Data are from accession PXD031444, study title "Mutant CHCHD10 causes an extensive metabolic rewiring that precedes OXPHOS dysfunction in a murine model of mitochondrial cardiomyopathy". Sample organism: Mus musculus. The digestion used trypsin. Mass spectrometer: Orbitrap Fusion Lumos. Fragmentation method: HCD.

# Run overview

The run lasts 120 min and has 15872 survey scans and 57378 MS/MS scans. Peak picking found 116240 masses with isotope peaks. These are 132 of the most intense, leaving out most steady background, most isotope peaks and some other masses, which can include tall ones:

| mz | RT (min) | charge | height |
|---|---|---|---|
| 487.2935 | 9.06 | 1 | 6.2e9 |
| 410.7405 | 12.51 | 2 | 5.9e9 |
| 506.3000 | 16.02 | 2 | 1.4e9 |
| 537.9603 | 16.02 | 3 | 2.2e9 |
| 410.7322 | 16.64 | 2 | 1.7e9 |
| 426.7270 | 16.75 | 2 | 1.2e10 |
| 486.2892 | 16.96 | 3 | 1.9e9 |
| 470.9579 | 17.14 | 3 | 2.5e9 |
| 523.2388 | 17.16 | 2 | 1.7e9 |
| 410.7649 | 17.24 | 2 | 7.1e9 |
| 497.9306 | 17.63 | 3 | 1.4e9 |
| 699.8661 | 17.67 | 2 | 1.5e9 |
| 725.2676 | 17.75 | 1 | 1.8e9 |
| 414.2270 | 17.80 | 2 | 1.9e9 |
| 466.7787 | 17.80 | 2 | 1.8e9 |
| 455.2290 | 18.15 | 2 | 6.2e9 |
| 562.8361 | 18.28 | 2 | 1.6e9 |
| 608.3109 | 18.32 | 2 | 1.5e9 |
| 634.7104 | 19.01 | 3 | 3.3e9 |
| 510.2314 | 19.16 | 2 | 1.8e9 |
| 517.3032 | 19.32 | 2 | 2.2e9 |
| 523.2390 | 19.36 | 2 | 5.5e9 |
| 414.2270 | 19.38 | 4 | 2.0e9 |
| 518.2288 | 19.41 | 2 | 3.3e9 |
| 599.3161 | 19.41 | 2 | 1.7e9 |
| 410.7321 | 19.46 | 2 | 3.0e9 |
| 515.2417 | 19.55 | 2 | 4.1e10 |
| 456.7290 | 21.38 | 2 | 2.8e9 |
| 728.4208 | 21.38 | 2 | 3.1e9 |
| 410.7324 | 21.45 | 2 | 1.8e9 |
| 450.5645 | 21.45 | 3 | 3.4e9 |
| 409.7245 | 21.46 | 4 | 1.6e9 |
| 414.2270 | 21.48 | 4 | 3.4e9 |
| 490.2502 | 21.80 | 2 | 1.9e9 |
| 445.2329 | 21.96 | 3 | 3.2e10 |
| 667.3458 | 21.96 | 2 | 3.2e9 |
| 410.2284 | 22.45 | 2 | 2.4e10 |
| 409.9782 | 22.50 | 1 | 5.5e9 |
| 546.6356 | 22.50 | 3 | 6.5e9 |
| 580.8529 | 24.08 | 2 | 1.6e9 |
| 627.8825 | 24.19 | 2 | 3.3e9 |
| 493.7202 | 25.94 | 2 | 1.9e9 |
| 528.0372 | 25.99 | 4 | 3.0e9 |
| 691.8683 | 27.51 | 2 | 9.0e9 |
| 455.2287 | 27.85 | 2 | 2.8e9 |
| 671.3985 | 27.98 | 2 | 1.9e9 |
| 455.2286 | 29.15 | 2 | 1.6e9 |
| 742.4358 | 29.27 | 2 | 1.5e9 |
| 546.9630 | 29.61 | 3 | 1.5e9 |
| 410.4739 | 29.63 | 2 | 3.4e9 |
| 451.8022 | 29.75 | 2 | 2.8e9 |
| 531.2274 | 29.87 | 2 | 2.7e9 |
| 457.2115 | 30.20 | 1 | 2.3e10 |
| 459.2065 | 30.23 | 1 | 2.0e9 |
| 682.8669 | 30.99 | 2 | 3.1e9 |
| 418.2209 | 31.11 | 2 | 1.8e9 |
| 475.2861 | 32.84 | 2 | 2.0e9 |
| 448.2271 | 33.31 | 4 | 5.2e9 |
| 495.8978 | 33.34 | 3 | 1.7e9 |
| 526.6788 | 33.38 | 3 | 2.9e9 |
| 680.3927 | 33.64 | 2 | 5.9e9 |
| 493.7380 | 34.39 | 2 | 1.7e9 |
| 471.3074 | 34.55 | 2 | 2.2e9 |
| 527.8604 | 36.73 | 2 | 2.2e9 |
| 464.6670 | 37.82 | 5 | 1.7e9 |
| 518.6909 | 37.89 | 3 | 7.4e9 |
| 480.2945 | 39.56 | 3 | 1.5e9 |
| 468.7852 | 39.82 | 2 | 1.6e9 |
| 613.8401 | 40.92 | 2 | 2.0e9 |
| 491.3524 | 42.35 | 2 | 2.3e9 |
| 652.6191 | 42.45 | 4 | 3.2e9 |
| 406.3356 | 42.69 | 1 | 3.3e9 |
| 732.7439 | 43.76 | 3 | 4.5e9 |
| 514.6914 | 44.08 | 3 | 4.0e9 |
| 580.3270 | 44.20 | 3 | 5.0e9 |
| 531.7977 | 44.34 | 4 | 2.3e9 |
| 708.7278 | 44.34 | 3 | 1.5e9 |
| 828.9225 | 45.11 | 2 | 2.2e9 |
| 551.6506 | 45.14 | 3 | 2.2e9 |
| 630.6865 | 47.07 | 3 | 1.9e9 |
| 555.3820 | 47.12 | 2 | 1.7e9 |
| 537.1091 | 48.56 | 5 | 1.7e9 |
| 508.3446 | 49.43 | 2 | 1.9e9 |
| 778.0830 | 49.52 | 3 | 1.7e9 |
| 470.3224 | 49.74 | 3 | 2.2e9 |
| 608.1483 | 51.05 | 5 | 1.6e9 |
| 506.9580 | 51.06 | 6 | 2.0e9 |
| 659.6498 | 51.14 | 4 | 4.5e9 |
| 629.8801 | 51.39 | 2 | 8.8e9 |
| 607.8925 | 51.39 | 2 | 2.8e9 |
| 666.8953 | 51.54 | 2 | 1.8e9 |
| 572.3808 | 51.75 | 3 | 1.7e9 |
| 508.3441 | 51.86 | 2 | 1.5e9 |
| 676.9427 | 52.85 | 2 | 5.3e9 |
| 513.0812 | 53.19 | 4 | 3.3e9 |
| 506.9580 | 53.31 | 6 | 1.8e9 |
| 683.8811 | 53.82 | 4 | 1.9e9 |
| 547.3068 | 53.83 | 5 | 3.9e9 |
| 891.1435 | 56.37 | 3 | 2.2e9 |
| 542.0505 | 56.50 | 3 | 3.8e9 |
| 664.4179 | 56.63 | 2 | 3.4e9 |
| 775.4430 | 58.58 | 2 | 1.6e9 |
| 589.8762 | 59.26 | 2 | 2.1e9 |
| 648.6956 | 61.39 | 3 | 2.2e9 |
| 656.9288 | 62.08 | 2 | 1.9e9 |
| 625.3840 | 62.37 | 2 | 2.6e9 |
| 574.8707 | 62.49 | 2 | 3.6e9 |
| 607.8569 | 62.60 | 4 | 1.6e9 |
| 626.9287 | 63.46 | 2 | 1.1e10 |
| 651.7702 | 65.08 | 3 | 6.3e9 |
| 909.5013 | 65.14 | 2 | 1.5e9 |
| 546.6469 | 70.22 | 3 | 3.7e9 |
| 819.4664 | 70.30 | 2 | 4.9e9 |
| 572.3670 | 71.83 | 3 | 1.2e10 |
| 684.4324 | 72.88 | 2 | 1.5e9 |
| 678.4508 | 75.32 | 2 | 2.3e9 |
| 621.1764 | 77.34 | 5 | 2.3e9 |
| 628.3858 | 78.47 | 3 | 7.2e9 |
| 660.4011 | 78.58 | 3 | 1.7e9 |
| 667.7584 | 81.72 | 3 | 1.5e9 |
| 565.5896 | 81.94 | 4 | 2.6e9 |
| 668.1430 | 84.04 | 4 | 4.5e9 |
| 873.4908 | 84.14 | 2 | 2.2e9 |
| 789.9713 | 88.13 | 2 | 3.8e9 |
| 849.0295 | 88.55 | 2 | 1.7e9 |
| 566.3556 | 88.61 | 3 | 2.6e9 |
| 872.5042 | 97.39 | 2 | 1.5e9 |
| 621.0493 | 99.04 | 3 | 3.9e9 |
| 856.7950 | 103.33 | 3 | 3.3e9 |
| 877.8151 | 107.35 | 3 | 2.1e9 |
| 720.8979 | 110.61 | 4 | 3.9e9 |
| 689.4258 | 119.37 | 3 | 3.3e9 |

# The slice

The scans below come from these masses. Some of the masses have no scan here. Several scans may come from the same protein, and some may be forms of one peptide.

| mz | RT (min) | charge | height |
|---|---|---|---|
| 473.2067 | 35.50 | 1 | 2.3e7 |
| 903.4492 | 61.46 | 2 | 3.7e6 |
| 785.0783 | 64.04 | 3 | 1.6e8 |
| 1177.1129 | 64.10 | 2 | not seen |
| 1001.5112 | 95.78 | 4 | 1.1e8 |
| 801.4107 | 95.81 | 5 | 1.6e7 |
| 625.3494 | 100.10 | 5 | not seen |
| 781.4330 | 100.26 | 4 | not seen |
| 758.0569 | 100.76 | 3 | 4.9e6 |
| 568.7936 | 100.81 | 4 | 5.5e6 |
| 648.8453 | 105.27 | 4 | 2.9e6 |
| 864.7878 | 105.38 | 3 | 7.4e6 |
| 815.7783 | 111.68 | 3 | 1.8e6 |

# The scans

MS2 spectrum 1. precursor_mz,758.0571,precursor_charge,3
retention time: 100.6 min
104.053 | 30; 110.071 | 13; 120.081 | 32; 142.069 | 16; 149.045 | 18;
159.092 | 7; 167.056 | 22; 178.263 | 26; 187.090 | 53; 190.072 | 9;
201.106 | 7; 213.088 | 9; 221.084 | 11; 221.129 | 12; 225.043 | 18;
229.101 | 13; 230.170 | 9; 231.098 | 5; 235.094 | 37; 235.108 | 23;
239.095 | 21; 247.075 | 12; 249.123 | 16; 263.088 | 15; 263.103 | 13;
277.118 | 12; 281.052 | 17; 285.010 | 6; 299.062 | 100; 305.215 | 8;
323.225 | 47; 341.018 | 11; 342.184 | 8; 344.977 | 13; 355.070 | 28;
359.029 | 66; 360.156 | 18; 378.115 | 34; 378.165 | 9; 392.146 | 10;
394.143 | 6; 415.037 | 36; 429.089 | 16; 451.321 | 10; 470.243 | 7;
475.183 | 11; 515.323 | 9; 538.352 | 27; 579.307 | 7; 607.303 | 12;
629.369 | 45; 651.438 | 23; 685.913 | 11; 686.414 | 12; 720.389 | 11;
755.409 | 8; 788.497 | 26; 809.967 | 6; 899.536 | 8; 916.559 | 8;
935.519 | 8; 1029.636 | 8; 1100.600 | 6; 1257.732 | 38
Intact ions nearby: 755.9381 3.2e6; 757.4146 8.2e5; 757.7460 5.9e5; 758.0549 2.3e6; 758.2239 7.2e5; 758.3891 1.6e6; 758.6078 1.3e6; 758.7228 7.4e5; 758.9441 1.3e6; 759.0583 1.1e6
Peak identities: 451.32 -> y(1), 538.35 -> y(2), 651.44 -> y(3), 788.50 -> y(4), 916.56 -> y(5), 1029.64 -> y(6), 515.32 -> y(6)++, 1257.73 -> y(8), 629.37 -> y(8)++, 685.91 -> y(9)++, 809.97 -> y(11)++, 263.09 -> b(2), 378.12 -> b(3), 899.54 -> y(5)-NH3, 235.09 -> a(2), 342.18 -> int(LPM), 360.16 -> int(FET-H2O), 378.17 -> int(FET), 392.15 -> int(DFE), 394.14 -> int(MDF), 470.24 -> int(PMLQ), 607.30 -> int(PMLQH), 720.39 -> int(PMLQHI), 104.05 -> imm(M), 110.07 -> imm(H), 120.08 -> imm(F), 305.22 -> intact tag, 686.41 -> y(9)++ isotope
Peptide: MMDFETFLPMLQHISK(+304.21) (confident)
Source protein: Myosin light chain 3 (Myl3, P09542)

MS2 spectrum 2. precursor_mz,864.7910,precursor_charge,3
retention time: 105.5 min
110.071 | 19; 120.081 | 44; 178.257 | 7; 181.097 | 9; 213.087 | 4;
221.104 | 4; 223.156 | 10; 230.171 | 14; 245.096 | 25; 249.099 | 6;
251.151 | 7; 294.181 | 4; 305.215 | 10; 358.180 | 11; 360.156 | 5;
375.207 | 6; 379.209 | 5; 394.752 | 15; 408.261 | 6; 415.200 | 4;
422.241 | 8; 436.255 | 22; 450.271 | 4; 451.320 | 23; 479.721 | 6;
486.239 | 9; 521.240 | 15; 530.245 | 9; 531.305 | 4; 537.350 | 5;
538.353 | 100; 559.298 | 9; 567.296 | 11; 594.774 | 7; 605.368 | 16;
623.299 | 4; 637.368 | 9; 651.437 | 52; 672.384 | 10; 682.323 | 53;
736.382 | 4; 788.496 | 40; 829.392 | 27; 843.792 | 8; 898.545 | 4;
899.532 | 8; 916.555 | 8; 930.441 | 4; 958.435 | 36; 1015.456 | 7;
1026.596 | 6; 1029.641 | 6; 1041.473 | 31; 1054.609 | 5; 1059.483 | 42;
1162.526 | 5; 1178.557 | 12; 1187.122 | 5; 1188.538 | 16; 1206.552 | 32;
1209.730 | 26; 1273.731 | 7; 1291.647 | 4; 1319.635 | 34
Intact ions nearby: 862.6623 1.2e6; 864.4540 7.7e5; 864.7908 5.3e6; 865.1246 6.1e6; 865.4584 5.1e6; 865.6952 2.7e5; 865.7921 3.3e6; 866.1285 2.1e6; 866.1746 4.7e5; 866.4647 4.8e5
Compared with scan 1, this peptide measures about 320.20 Da heavier. Shared peaks include scan 1's y(1), y(2), y(3), y(4), y(5) and y(6).
Peak identities: 451.32 -> y(1), 538.35 -> y(2), 651.44 -> y(3), 788.50 -> y(4), 394.75 -> y(4)++, 916.56 -> y(5), 1029.64 -> y(6), 1273.73 -> y(8), 637.37 -> y(8)++, 436.26 -> b(1), 567.30 -> b(2), 682.32 -> b(3), 829.39 -> b(4), 958.44 -> b(5), 1059.48 -> b(6), 1206.55 -> b(7), 1319.64 -> b(8), 898.55 -> y(5)-H2O, 899.53 -> y(5)-NH3, 450.27 -> y(5)-NH3++, 1209.73 -> y(8)-CH4SO, 605.37 -> y(8)-CH4SO++, 1041.47 -> b(6)-H2O, 1188.54 -> b(7)-H2O, 408.26 -> a(1), 930.44 -> a(5), 1178.56 -> a(7), 1291.65 -> a(8), 223.16 -> int(HI-CO), 245.10 -> int(PM(+15.99)), 251.15 -> int(HI), 358.18 -> int(LPM(+15.99)), 379.21 -> int(LQH), 486.24 -> int(PM(+15.99)LQ), 623.30 -> int(PM(+15.99)LQH), 736.38 -> int(PM(+15.99)LQHI), 110.07 -> imm(H), 120.08 -> imm(F), 305.22 -> intact tag
Peptide: (+304.21)-MMDFETFLPM(+15.99)LQHISK(+304.21) (confident)
Source protein: Myosin light chain 3 (Myl3, P09542)

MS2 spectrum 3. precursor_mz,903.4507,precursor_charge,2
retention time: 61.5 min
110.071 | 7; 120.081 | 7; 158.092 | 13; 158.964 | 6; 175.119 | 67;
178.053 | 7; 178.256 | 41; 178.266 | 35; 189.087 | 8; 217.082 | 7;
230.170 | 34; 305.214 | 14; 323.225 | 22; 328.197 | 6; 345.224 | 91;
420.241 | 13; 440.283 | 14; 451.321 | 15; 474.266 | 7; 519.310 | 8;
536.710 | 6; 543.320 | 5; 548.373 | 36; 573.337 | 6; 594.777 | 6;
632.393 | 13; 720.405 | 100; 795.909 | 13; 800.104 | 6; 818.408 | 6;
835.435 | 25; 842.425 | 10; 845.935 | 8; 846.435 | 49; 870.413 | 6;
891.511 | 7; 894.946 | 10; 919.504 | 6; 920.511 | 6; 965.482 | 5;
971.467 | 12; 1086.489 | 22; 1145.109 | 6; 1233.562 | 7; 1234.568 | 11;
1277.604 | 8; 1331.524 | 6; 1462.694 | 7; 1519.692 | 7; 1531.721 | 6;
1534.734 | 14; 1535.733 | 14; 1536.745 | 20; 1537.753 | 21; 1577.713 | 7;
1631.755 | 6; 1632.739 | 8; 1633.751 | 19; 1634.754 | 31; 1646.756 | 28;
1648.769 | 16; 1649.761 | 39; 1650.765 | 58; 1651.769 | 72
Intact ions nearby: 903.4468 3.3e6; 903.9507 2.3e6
Peak identities: 175.12 -> y(1), 345.22 -> y(3), 474.27 -> y(4), 573.34 -> y(5), 720.41 -> y(6), 835.44 -> y(7), 420.24 -> b(1), 842.43 -> b(5), 971.47 -> b(6), 1086.49 -> b(7), 1233.56 -> b(8), 1631.76 -> b(12), 158.09 -> y(1)-NH3, 328.20 -> y(3)-NH3, 818.41 -> y(7)-NH3, 894.95 -> prec-NH3++, 120.08 -> imm(F), 305.21 -> intact tag
Peptide: (+304.21)-DTGTYEDFVEGLR (confident)
Source protein: Myosin light chain 3 (Myl3, P09542)

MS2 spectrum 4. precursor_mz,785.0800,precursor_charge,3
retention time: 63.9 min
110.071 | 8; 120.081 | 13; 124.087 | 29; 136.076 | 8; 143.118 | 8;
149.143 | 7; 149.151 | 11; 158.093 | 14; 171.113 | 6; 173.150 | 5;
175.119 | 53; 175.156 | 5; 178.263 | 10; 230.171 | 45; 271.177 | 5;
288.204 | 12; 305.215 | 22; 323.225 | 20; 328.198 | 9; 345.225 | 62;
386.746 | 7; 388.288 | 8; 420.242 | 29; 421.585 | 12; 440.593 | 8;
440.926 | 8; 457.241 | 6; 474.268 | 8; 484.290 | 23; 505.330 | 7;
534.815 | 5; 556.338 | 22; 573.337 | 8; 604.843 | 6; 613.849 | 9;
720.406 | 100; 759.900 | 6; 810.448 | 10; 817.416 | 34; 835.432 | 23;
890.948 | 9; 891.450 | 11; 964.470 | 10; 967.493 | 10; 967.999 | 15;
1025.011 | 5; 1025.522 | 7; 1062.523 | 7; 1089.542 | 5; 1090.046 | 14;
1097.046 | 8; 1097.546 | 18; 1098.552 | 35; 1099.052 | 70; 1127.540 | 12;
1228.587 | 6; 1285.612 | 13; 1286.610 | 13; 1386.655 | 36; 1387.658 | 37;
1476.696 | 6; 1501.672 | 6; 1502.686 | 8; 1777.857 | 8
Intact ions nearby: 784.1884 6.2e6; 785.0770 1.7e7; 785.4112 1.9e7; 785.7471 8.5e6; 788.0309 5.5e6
Against scan 3, this peptide measures about 547.33 Da heavier. The peaks in common include that scan's y(1), y(3), y(4), y(5), y(6) and y(7).
Peak identities: 175.12 -> y(1), 288.20 -> y(2), 345.23 -> y(3), 474.27 -> y(4), 573.34 -> y(5), 720.41 -> y(6), 835.43 -> y(7), 964.47 -> y(8), 1127.54 -> y(9), 1228.59 -> y(10), 1285.61 -> y(11), 1386.66 -> y(12), 1501.67 -> y(13), 967.49 -> y(14)++, 420.24 -> b(1), 484.29 -> b(3)++, 534.82 -> b(4)++, 613.85 -> b(6)++, 759.90 -> b(8)++, 817.42 -> b(9)++, 890.95 -> b(10)++, 158.09 -> y(1)-NH3, 271.18 -> y(2)-NH3, 328.20 -> y(3)-NH3, 457.24 -> y(4)-NH3, 604.84 -> b(6)-H2O++, 1025.01 -> b(13)-NH3++, 143.12 -> int(GL-CO), 171.11 -> int(GL), 120.08 -> imm(F), 136.08 -> imm(Y), 305.22 -> intact tag, 891.45 -> b(10)++ isotope, 968.00 -> y(14)++ isotope, 1286.61 -> y(11) isotope, 1387.66 -> y(12) isotope, 1502.69 -> y(13) isotope
Peptide: (+304.21)-N(+0.98)K(+304.21)DTGTYEDFVEGLR (confident)
Source protein: Myosin light chain 3 (Myl3, P09542)

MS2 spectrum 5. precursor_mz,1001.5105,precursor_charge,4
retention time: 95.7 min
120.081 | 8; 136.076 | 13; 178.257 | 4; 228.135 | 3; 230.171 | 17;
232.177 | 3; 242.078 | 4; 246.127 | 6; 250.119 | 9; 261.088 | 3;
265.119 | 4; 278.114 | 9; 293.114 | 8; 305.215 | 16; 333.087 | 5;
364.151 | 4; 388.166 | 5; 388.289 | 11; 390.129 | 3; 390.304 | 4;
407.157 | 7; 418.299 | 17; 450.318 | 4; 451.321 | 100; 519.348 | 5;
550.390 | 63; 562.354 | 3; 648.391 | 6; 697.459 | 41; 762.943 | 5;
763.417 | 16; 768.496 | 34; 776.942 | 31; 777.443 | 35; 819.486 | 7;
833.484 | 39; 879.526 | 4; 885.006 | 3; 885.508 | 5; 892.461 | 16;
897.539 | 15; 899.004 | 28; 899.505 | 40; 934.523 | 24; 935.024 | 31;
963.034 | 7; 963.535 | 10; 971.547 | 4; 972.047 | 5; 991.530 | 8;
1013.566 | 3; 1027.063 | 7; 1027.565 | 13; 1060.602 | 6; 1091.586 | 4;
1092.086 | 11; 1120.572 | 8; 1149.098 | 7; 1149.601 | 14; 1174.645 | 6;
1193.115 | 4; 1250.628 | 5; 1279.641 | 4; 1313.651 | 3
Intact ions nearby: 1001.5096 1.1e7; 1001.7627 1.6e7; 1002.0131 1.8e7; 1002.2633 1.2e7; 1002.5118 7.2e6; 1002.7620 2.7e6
Peak identities: 451.32 -> y(1), 550.39 -> y(2), 697.46 -> y(3), 768.50 -> y(4), 897.54 -> y(5), 1060.60 -> y(6), 1174.65 -> y(7), 418.30 -> b(1), 519.35 -> b(2), 648.39 -> b(3), 763.42 -> b(4), 892.46 -> b(5), 991.53 -> b(6), 1120.57 -> b(7), 776.94 -> b(8)++, 833.48 -> b(9)++, 899.00 -> b(10)++, 934.52 -> b(11)++, 963.03 -> b(12)++, 1027.06 -> b(13)++, 1091.59 -> b(14)++, 1149.10 -> b(15)++, 879.53 -> y(5)-H2O, 390.30 -> a(1), 963.54 -> a(6), 228.14 -> int(IN), 250.12 -> int(NY-CO), 265.12 -> int(YE-CO), 278.11 -> int(NY), 293.11 -> int(YE), 333.09 -> int(N(+0.98)GC(+57.02)), 364.15 -> int(YEA), 388.17 -> int(C(+57.02)IN), 407.16 -> int(NYE), 562.35 -> int(EK(+304.21)), 120.08 -> imm(F), 136.08 -> imm(Y), 305.22 -> intact tag, 777.44 -> b(8)++ isotope, 899.51 -> b(10)++ isotope, 935.02 -> b(11)++ isotope, 1027.57 -> b(13)++ isotope, 1092.09 -> b(14)++ isotope, 1149.60 -> b(15)++ isotope
Peptide: (+304.21)-LTEDEVEK(+304.21)LMAGQEDSN(+0.98)GC(+57.02)INYEAFVK(+304.21) (probable); else (+304.21)-LTEDEVEK(+304.21)LMAGQEDSNGC(+57.02)INYEAFVK(+304.21) at M+1 (unlikely)
Source protein: Myosin light chain 3 (Myl3, P09542)

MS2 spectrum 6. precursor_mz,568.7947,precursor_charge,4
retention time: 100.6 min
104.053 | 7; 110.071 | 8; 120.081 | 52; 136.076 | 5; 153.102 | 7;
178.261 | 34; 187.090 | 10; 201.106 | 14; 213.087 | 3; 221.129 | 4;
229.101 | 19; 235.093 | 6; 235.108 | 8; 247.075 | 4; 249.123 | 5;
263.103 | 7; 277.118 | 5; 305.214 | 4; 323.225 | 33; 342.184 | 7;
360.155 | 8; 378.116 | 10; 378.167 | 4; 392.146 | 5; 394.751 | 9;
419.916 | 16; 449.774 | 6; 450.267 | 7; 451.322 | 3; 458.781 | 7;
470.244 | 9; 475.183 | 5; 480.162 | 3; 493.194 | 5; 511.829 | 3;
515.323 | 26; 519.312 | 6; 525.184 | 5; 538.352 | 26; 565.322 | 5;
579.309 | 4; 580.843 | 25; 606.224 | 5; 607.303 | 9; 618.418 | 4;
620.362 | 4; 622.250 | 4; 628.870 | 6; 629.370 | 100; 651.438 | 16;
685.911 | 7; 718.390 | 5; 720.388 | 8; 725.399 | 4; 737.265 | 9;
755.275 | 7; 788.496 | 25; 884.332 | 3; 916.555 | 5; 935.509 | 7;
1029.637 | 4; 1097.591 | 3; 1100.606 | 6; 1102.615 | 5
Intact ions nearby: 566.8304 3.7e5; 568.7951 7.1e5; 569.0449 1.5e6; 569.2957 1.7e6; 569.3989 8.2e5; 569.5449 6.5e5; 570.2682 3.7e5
Same neutral mass as scan 1, at another charge and at about the same time. Shared peaks include that scan's y(2), y(3), y(4), y(5), y(6), y(6)++, y(8)++ and y(9)++.
Peak identities: 451.32 -> y(1), 538.35 -> y(2), 651.44 -> y(3), 788.50 -> y(4), 394.75 -> y(4)++, 916.56 -> y(5), 458.78 -> y(5)++, 1029.64 -> y(6), 515.32 -> y(6)++, 580.84 -> y(7)++, 629.37 -> y(8)++, 419.92 -> y(8)+++, 685.91 -> y(9)++, 378.12 -> b(3), 525.18 -> b(4), 755.28 -> b(6), 449.77 -> y(5)-H2O++, 450.27 -> y(5)-NH3++, 620.36 -> y(8)-H2O++, 737.27 -> b(6)-H2O, 884.33 -> b(7)-H2O, 235.09 -> a(2), 201.11 -> int(PM-CO), 221.13 -> int(TF-CO), 229.10 -> int(PM), 235.11 -> int(DF-CO), 247.08 -> int(MD), 249.12 -> int(TF), 263.10 -> int(DF), 277.12 -> int(FE), 342.18 -> int(LPM), 360.16 -> int(FET-H2O), 378.17 -> int(FET), 392.15 -> int(DFE), 470.24 -> int(PMLQ), 493.19 -> int(DFET), 607.30 -> int(PMLQH), 720.39 -> int(PMLQHI), 104.05 -> imm(M), 110.07 -> imm(H), 120.08 -> imm(F), 305.21 -> intact tag
Peptide: MMDFETFLPMLQHISK(+304.21) (confident)
Source protein: Myosin light chain 3 (Myl3, P09542)

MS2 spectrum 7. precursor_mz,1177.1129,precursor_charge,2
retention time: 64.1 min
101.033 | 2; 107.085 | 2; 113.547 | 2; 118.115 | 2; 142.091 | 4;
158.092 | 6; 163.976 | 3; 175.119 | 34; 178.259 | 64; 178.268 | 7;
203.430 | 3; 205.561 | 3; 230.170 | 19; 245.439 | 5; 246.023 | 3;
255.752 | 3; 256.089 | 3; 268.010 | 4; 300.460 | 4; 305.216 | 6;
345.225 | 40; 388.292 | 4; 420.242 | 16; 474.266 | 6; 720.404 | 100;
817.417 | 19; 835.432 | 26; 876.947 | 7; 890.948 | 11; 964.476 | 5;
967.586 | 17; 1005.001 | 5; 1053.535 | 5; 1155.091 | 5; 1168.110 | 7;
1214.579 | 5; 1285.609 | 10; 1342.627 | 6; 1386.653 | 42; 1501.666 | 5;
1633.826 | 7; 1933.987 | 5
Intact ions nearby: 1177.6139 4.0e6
Same neutral mass as scan 4, at another charge and at about the same time. Shared peaks include that scan's y(1), y(3), y(4), y(6), y(7), y(8), y(11) and y(12).
Peak identities: 175.12 -> y(1), 345.23 -> y(3), 474.27 -> y(4), 720.40 -> y(6), 835.43 -> y(7), 964.48 -> y(8), 1285.61 -> y(11), 1386.65 -> y(12), 1933.99 -> y(14), 420.24 -> b(1), 1633.83 -> b(9), 817.42 -> b(9)++, 890.95 -> b(10)++, 1005.00 -> b(12)++, 158.09 -> y(1)-NH3, 1168.11 -> prec-H2O++, 305.22 -> intact tag
Peptide: (+304.21)-N(+0.98)K(+304.21)DTGTYEDFVEGLR (confident)
Source protein: Myosin light chain 3 (Myl3, P09542)

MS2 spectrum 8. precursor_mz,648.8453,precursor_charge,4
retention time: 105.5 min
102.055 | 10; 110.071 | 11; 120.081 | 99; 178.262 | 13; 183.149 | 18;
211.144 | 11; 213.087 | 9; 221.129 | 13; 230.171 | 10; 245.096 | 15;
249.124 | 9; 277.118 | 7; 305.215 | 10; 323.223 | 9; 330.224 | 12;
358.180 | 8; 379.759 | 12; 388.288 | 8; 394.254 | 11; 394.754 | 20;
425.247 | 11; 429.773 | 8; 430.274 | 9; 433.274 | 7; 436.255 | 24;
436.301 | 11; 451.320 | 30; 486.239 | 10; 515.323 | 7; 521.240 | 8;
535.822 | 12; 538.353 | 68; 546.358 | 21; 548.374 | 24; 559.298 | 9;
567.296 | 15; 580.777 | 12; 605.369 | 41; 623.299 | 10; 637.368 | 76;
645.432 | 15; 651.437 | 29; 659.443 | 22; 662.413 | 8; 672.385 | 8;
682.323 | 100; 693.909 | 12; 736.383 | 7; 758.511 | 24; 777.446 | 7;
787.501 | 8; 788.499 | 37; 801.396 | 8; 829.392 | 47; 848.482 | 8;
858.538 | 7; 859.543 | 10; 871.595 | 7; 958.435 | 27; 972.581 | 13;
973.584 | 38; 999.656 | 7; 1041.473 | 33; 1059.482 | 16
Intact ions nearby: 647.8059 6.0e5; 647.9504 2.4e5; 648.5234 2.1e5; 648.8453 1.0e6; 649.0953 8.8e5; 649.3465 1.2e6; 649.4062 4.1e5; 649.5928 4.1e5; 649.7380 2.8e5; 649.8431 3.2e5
Same neutral mass as scan 2, in a different charge state and at about the same time. Recurring here: scan 2's b(5), b(6), y(1), y(2), y(3), y(4), y(4)++ and y(8)++.
Peak identities: 451.32 -> y(1), 538.35 -> y(2), 651.44 -> y(3), 788.50 -> y(4), 394.75 -> y(4)++, 515.32 -> y(6)++, 637.37 -> y(8)++, 425.25 -> y(8)+++, 693.91 -> y(9)++, 436.26 -> b(1), 567.30 -> b(2), 682.32 -> b(3), 829.39 -> b(4), 958.44 -> b(5), 1059.48 -> b(6), 605.37 -> y(8)-CH4SO++, 1041.47 -> b(6)-H2O, 801.40 -> a(4), 183.15 -> int(LP-CO), 211.14 -> int(LP), 221.13 -> int(TF-CO), 245.10 -> int(PM(+15.99)), 249.12 -> int(TF), 277.12 -> int(FE), 358.18 -> int(LPM(+15.99)), 486.24 -> int(PM(+15.99)LQ), 623.30 -> int(PM(+15.99)LQH), 736.38 -> int(PM(+15.99)LQHI), 102.06 -> imm(E), 110.07 -> imm(H), 120.08 -> imm(F), 305.22 -> intact tag
Peptide: (+304.21)-MMDFETFLPM(+15.99)LQHISK(+304.21) (confident)
Source protein: Myosin light chain 3 (Myl3, P09542)

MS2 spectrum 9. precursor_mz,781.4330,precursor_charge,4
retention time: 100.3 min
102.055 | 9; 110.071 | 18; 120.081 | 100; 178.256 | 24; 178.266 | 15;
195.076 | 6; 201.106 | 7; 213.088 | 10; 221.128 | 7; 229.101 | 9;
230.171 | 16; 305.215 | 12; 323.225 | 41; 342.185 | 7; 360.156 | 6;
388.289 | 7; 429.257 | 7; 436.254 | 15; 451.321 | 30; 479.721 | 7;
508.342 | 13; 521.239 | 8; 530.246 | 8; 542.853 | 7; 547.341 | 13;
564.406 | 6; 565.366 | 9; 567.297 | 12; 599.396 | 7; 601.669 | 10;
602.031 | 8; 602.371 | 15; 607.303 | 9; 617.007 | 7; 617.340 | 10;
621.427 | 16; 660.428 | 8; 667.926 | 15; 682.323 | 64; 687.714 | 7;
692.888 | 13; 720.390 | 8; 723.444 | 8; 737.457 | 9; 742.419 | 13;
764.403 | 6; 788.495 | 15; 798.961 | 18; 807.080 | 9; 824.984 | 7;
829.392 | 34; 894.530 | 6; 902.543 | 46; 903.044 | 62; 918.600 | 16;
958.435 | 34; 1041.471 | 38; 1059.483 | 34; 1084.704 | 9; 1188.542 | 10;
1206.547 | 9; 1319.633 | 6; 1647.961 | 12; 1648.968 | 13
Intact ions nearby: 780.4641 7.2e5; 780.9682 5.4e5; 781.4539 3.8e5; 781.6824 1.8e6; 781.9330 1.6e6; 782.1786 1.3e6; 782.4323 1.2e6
Compared with scan 8, the neutral mass is about 530.35 Da heavier. The peaks in common include that scan's b(1), b(2), b(3), b(4), b(5), b(6) and y(1). Shifted by that mass, divided by the ion's charge: scan 8's y(8)++ to 902.54 (y(10)++ here), y(8)+++ to 602.03 (y(10)+++ here).
Peak identities: 451.32 -> y(1), 565.37 -> y(2), 1084.70 -> y(4), 542.85 -> y(4)++, 599.40 -> y(5)++, 667.93 -> y(6)++, 788.50 -> y(8)++, 902.54 -> y(10)++, 602.03 -> y(10)+++, 436.25 -> b(1), 567.30 -> b(2), 682.32 -> b(3), 829.39 -> b(4), 958.44 -> b(5), 1059.48 -> b(6), 1206.55 -> b(7), 1319.63 -> b(8), 723.44 -> y(7)-NH3++, 1041.47 -> b(6)-H2O, 1188.54 -> b(7)-H2O, 201.11 -> int(PM-CO), 229.10 -> int(PM), 342.19 -> int(LPM), 607.30 -> int(PMLQH), 720.39 -> int(PMLQHI), 102.06 -> imm(E), 110.07 -> imm(H), 120.08 -> imm(F), 305.22 -> intact tag, 602.37 -> y(10)+++ isotope, 903.04 -> y(10)++ isotope
Peptide: (+304.21)-MMDFETFLPMLQHISK(+304.21)NK(+304.21) (confident)
Source protein: Myosin light chain 3 (Myl3, P09542)

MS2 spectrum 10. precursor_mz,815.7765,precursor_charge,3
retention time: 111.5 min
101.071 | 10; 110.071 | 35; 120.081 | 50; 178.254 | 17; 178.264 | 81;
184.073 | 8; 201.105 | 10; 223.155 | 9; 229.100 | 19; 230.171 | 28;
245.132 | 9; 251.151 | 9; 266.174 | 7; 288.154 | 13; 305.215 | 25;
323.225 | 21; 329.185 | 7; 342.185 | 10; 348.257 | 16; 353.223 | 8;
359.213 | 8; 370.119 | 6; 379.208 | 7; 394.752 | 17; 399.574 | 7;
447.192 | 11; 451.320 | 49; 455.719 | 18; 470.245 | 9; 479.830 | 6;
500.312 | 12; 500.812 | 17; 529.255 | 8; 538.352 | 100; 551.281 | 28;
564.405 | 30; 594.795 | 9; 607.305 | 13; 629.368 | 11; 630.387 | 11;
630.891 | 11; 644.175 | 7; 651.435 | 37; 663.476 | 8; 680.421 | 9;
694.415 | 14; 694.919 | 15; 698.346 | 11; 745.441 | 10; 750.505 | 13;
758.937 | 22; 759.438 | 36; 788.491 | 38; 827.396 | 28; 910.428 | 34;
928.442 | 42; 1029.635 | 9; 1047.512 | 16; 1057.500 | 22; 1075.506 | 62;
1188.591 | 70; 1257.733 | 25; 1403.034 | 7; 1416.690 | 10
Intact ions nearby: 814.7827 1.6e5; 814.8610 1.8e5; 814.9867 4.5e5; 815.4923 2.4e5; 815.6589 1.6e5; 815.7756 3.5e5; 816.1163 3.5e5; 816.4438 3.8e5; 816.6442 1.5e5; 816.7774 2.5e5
Compared with scan 6, the neutral mass is about 173.16 Da heavier. The peaks in common include scan 6's y(1), y(2), y(3), y(4), y(4)++, y(6) and y(8)++. Shifted by that mass: scan 6's b(3) to 551.28 (b(2) here), b(4) to 698.35 (b(3) here), b(6) to 928.44 (b(5) here).
Peak identities: 451.32 -> y(1), 538.35 -> y(2), 651.44 -> y(3), 788.49 -> y(4), 394.75 -> y(4)++, 1029.64 -> y(6), 1257.73 -> y(8), 629.37 -> y(8)++, 759.44 -> y(10)++, 551.28 -> b(2), 698.35 -> b(3), 827.40 -> b(4), 928.44 -> b(5), 1075.51 -> b(6), 1188.59 -> b(7), 1416.69 -> b(9), 910.43 -> b(5)-H2O, 1057.50 -> b(6)-H2O, 1047.51 -> a(6), 201.11 -> int(PM-CO), 223.16 -> int(HI-CO), 229.10 -> int(PM), 245.13 -> int(ML), 251.15 -> int(HI), 342.19 -> int(LPM), 379.21 -> int(LQH), 470.25 -> int(PMLQ), 607.31 -> int(PMLQH), 101.07 -> imm(Q), 110.07 -> imm(H), 120.08 -> imm(F), 305.22 -> intact tag
Peptide: (+304.21)-MDFETFLPMLQHISK(+304.21) (confident)
Source protein: Myosin light chain 3 (Myl3, P09542)

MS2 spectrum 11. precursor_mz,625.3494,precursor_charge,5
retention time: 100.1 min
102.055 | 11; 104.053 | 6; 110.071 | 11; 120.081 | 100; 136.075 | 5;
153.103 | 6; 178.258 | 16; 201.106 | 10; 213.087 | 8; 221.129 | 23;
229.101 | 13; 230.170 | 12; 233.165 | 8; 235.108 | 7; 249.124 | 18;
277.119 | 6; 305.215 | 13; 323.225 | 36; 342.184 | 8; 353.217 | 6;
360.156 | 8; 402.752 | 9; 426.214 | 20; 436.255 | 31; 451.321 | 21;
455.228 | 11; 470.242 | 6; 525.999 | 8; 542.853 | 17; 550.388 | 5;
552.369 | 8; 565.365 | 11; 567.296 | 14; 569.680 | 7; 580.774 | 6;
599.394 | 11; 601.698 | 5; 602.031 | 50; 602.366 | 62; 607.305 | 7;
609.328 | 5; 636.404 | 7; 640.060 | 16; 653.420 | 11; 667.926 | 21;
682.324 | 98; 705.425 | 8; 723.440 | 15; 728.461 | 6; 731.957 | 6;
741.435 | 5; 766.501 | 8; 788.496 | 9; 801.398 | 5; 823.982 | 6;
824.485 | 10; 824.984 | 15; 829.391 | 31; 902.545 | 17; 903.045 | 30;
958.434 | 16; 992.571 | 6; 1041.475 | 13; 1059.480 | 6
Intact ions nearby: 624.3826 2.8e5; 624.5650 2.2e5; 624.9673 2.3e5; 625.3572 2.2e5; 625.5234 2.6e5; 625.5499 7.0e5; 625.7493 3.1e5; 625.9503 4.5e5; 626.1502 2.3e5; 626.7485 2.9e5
Same neutral mass as scan 9, in a different charge state and at about the same time. Recurring here: scan 9's y(1), y(2), y(4)++, y(5)++, y(6)++, y(8)++, y(10)++ and y(10)+++.
Peak identities: 451.32 -> y(1), 565.37 -> y(2), 542.85 -> y(4)++, 599.39 -> y(5)++, 667.93 -> y(6)++, 731.96 -> y(7)++, 788.50 -> y(8)++, 526.00 -> y(8)+++, 569.68 -> y(9)+++, 902.55 -> y(10)++, 602.03 -> y(10)+++, 436.26 -> b(1), 567.30 -> b(2), 682.32 -> b(3), 829.39 -> b(4), 958.43 -> b(5), 1059.48 -> b(6), 723.44 -> y(7)-NH3++, 1041.48 -> b(6)-H2O, 801.40 -> a(4), 201.11 -> int(PM-CO), 221.13 -> int(TF-CO), 229.10 -> int(PM), 249.12 -> int(TF), 277.12 -> int(FE), 342.18 -> int(LPM), 470.24 -> int(PMLQ), 607.31 -> int(PMLQH), 102.06 -> imm(E), 104.05 -> imm(M), 110.07 -> imm(H), 120.08 -> imm(F), 305.22 -> intact tag, 602.37 -> y(10)+++ isotope, 903.05 -> y(10)++ isotope
Peptide: (+304.21)-MMDFETFLPMLQHISK(+304.21)NK(+304.21) (confident)
Source protein: Myosin light chain 3 (Myl3, P09542)

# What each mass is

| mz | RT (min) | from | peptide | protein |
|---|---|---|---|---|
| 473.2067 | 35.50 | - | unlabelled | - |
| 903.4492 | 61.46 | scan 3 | (+304.21)-DTGTYEDFVEGLR | Myl3 |
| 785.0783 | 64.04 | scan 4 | (+304.21)-N(+0.98)K(+304.21)DTGTYEDFVEGLR | Myl3 |
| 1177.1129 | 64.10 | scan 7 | (+304.21)-N(+0.98)K(+304.21)DTGTYEDFVEGLR | Myl3 |
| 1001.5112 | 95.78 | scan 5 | (+304.21)-LTEDEVEK(+304.21)LMAGQEDSN(+0.98)GC(+57.02)INYEAFVK(+304.21) (modification uncertain) | Myl3 |
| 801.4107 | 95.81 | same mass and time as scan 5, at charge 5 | (+304.21)-LTEDEVEK(+304.21)LMAGQEDSN(+0.98)GC(+57.02)INYEAFVK(+304.21) (modification uncertain) | Myl3 |
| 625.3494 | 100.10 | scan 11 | (+304.21)-MMDFETFLPMLQHISK(+304.21)NK(+304.21) | Myl3 |
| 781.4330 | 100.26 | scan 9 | (+304.21)-MMDFETFLPMLQHISK(+304.21)NK(+304.21) | Myl3 |
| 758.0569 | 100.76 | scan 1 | MMDFETFLPMLQHISK(+304.21) | Myl3 |
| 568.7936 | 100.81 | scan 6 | MMDFETFLPMLQHISK(+304.21) | Myl3 |
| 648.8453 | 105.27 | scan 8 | (+304.21)-MMDFETFLPM(+15.99)LQHISK(+304.21) | Myl3 |
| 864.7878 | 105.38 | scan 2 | (+304.21)-MMDFETFLPM(+15.99)LQHISK(+304.21) | Myl3 |
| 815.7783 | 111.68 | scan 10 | (+304.21)-MDFETFLPMLQHISK(+304.21) | Myl3 |

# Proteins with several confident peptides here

- Scans 1, 2, 3, 4, 5, 6, 7, 8, 9, 10 and 11: 6 peptides of Myosin light chain 3 (Myl3, P09542). These scans cover residues 117-147 and 173-199 of its 204 residues.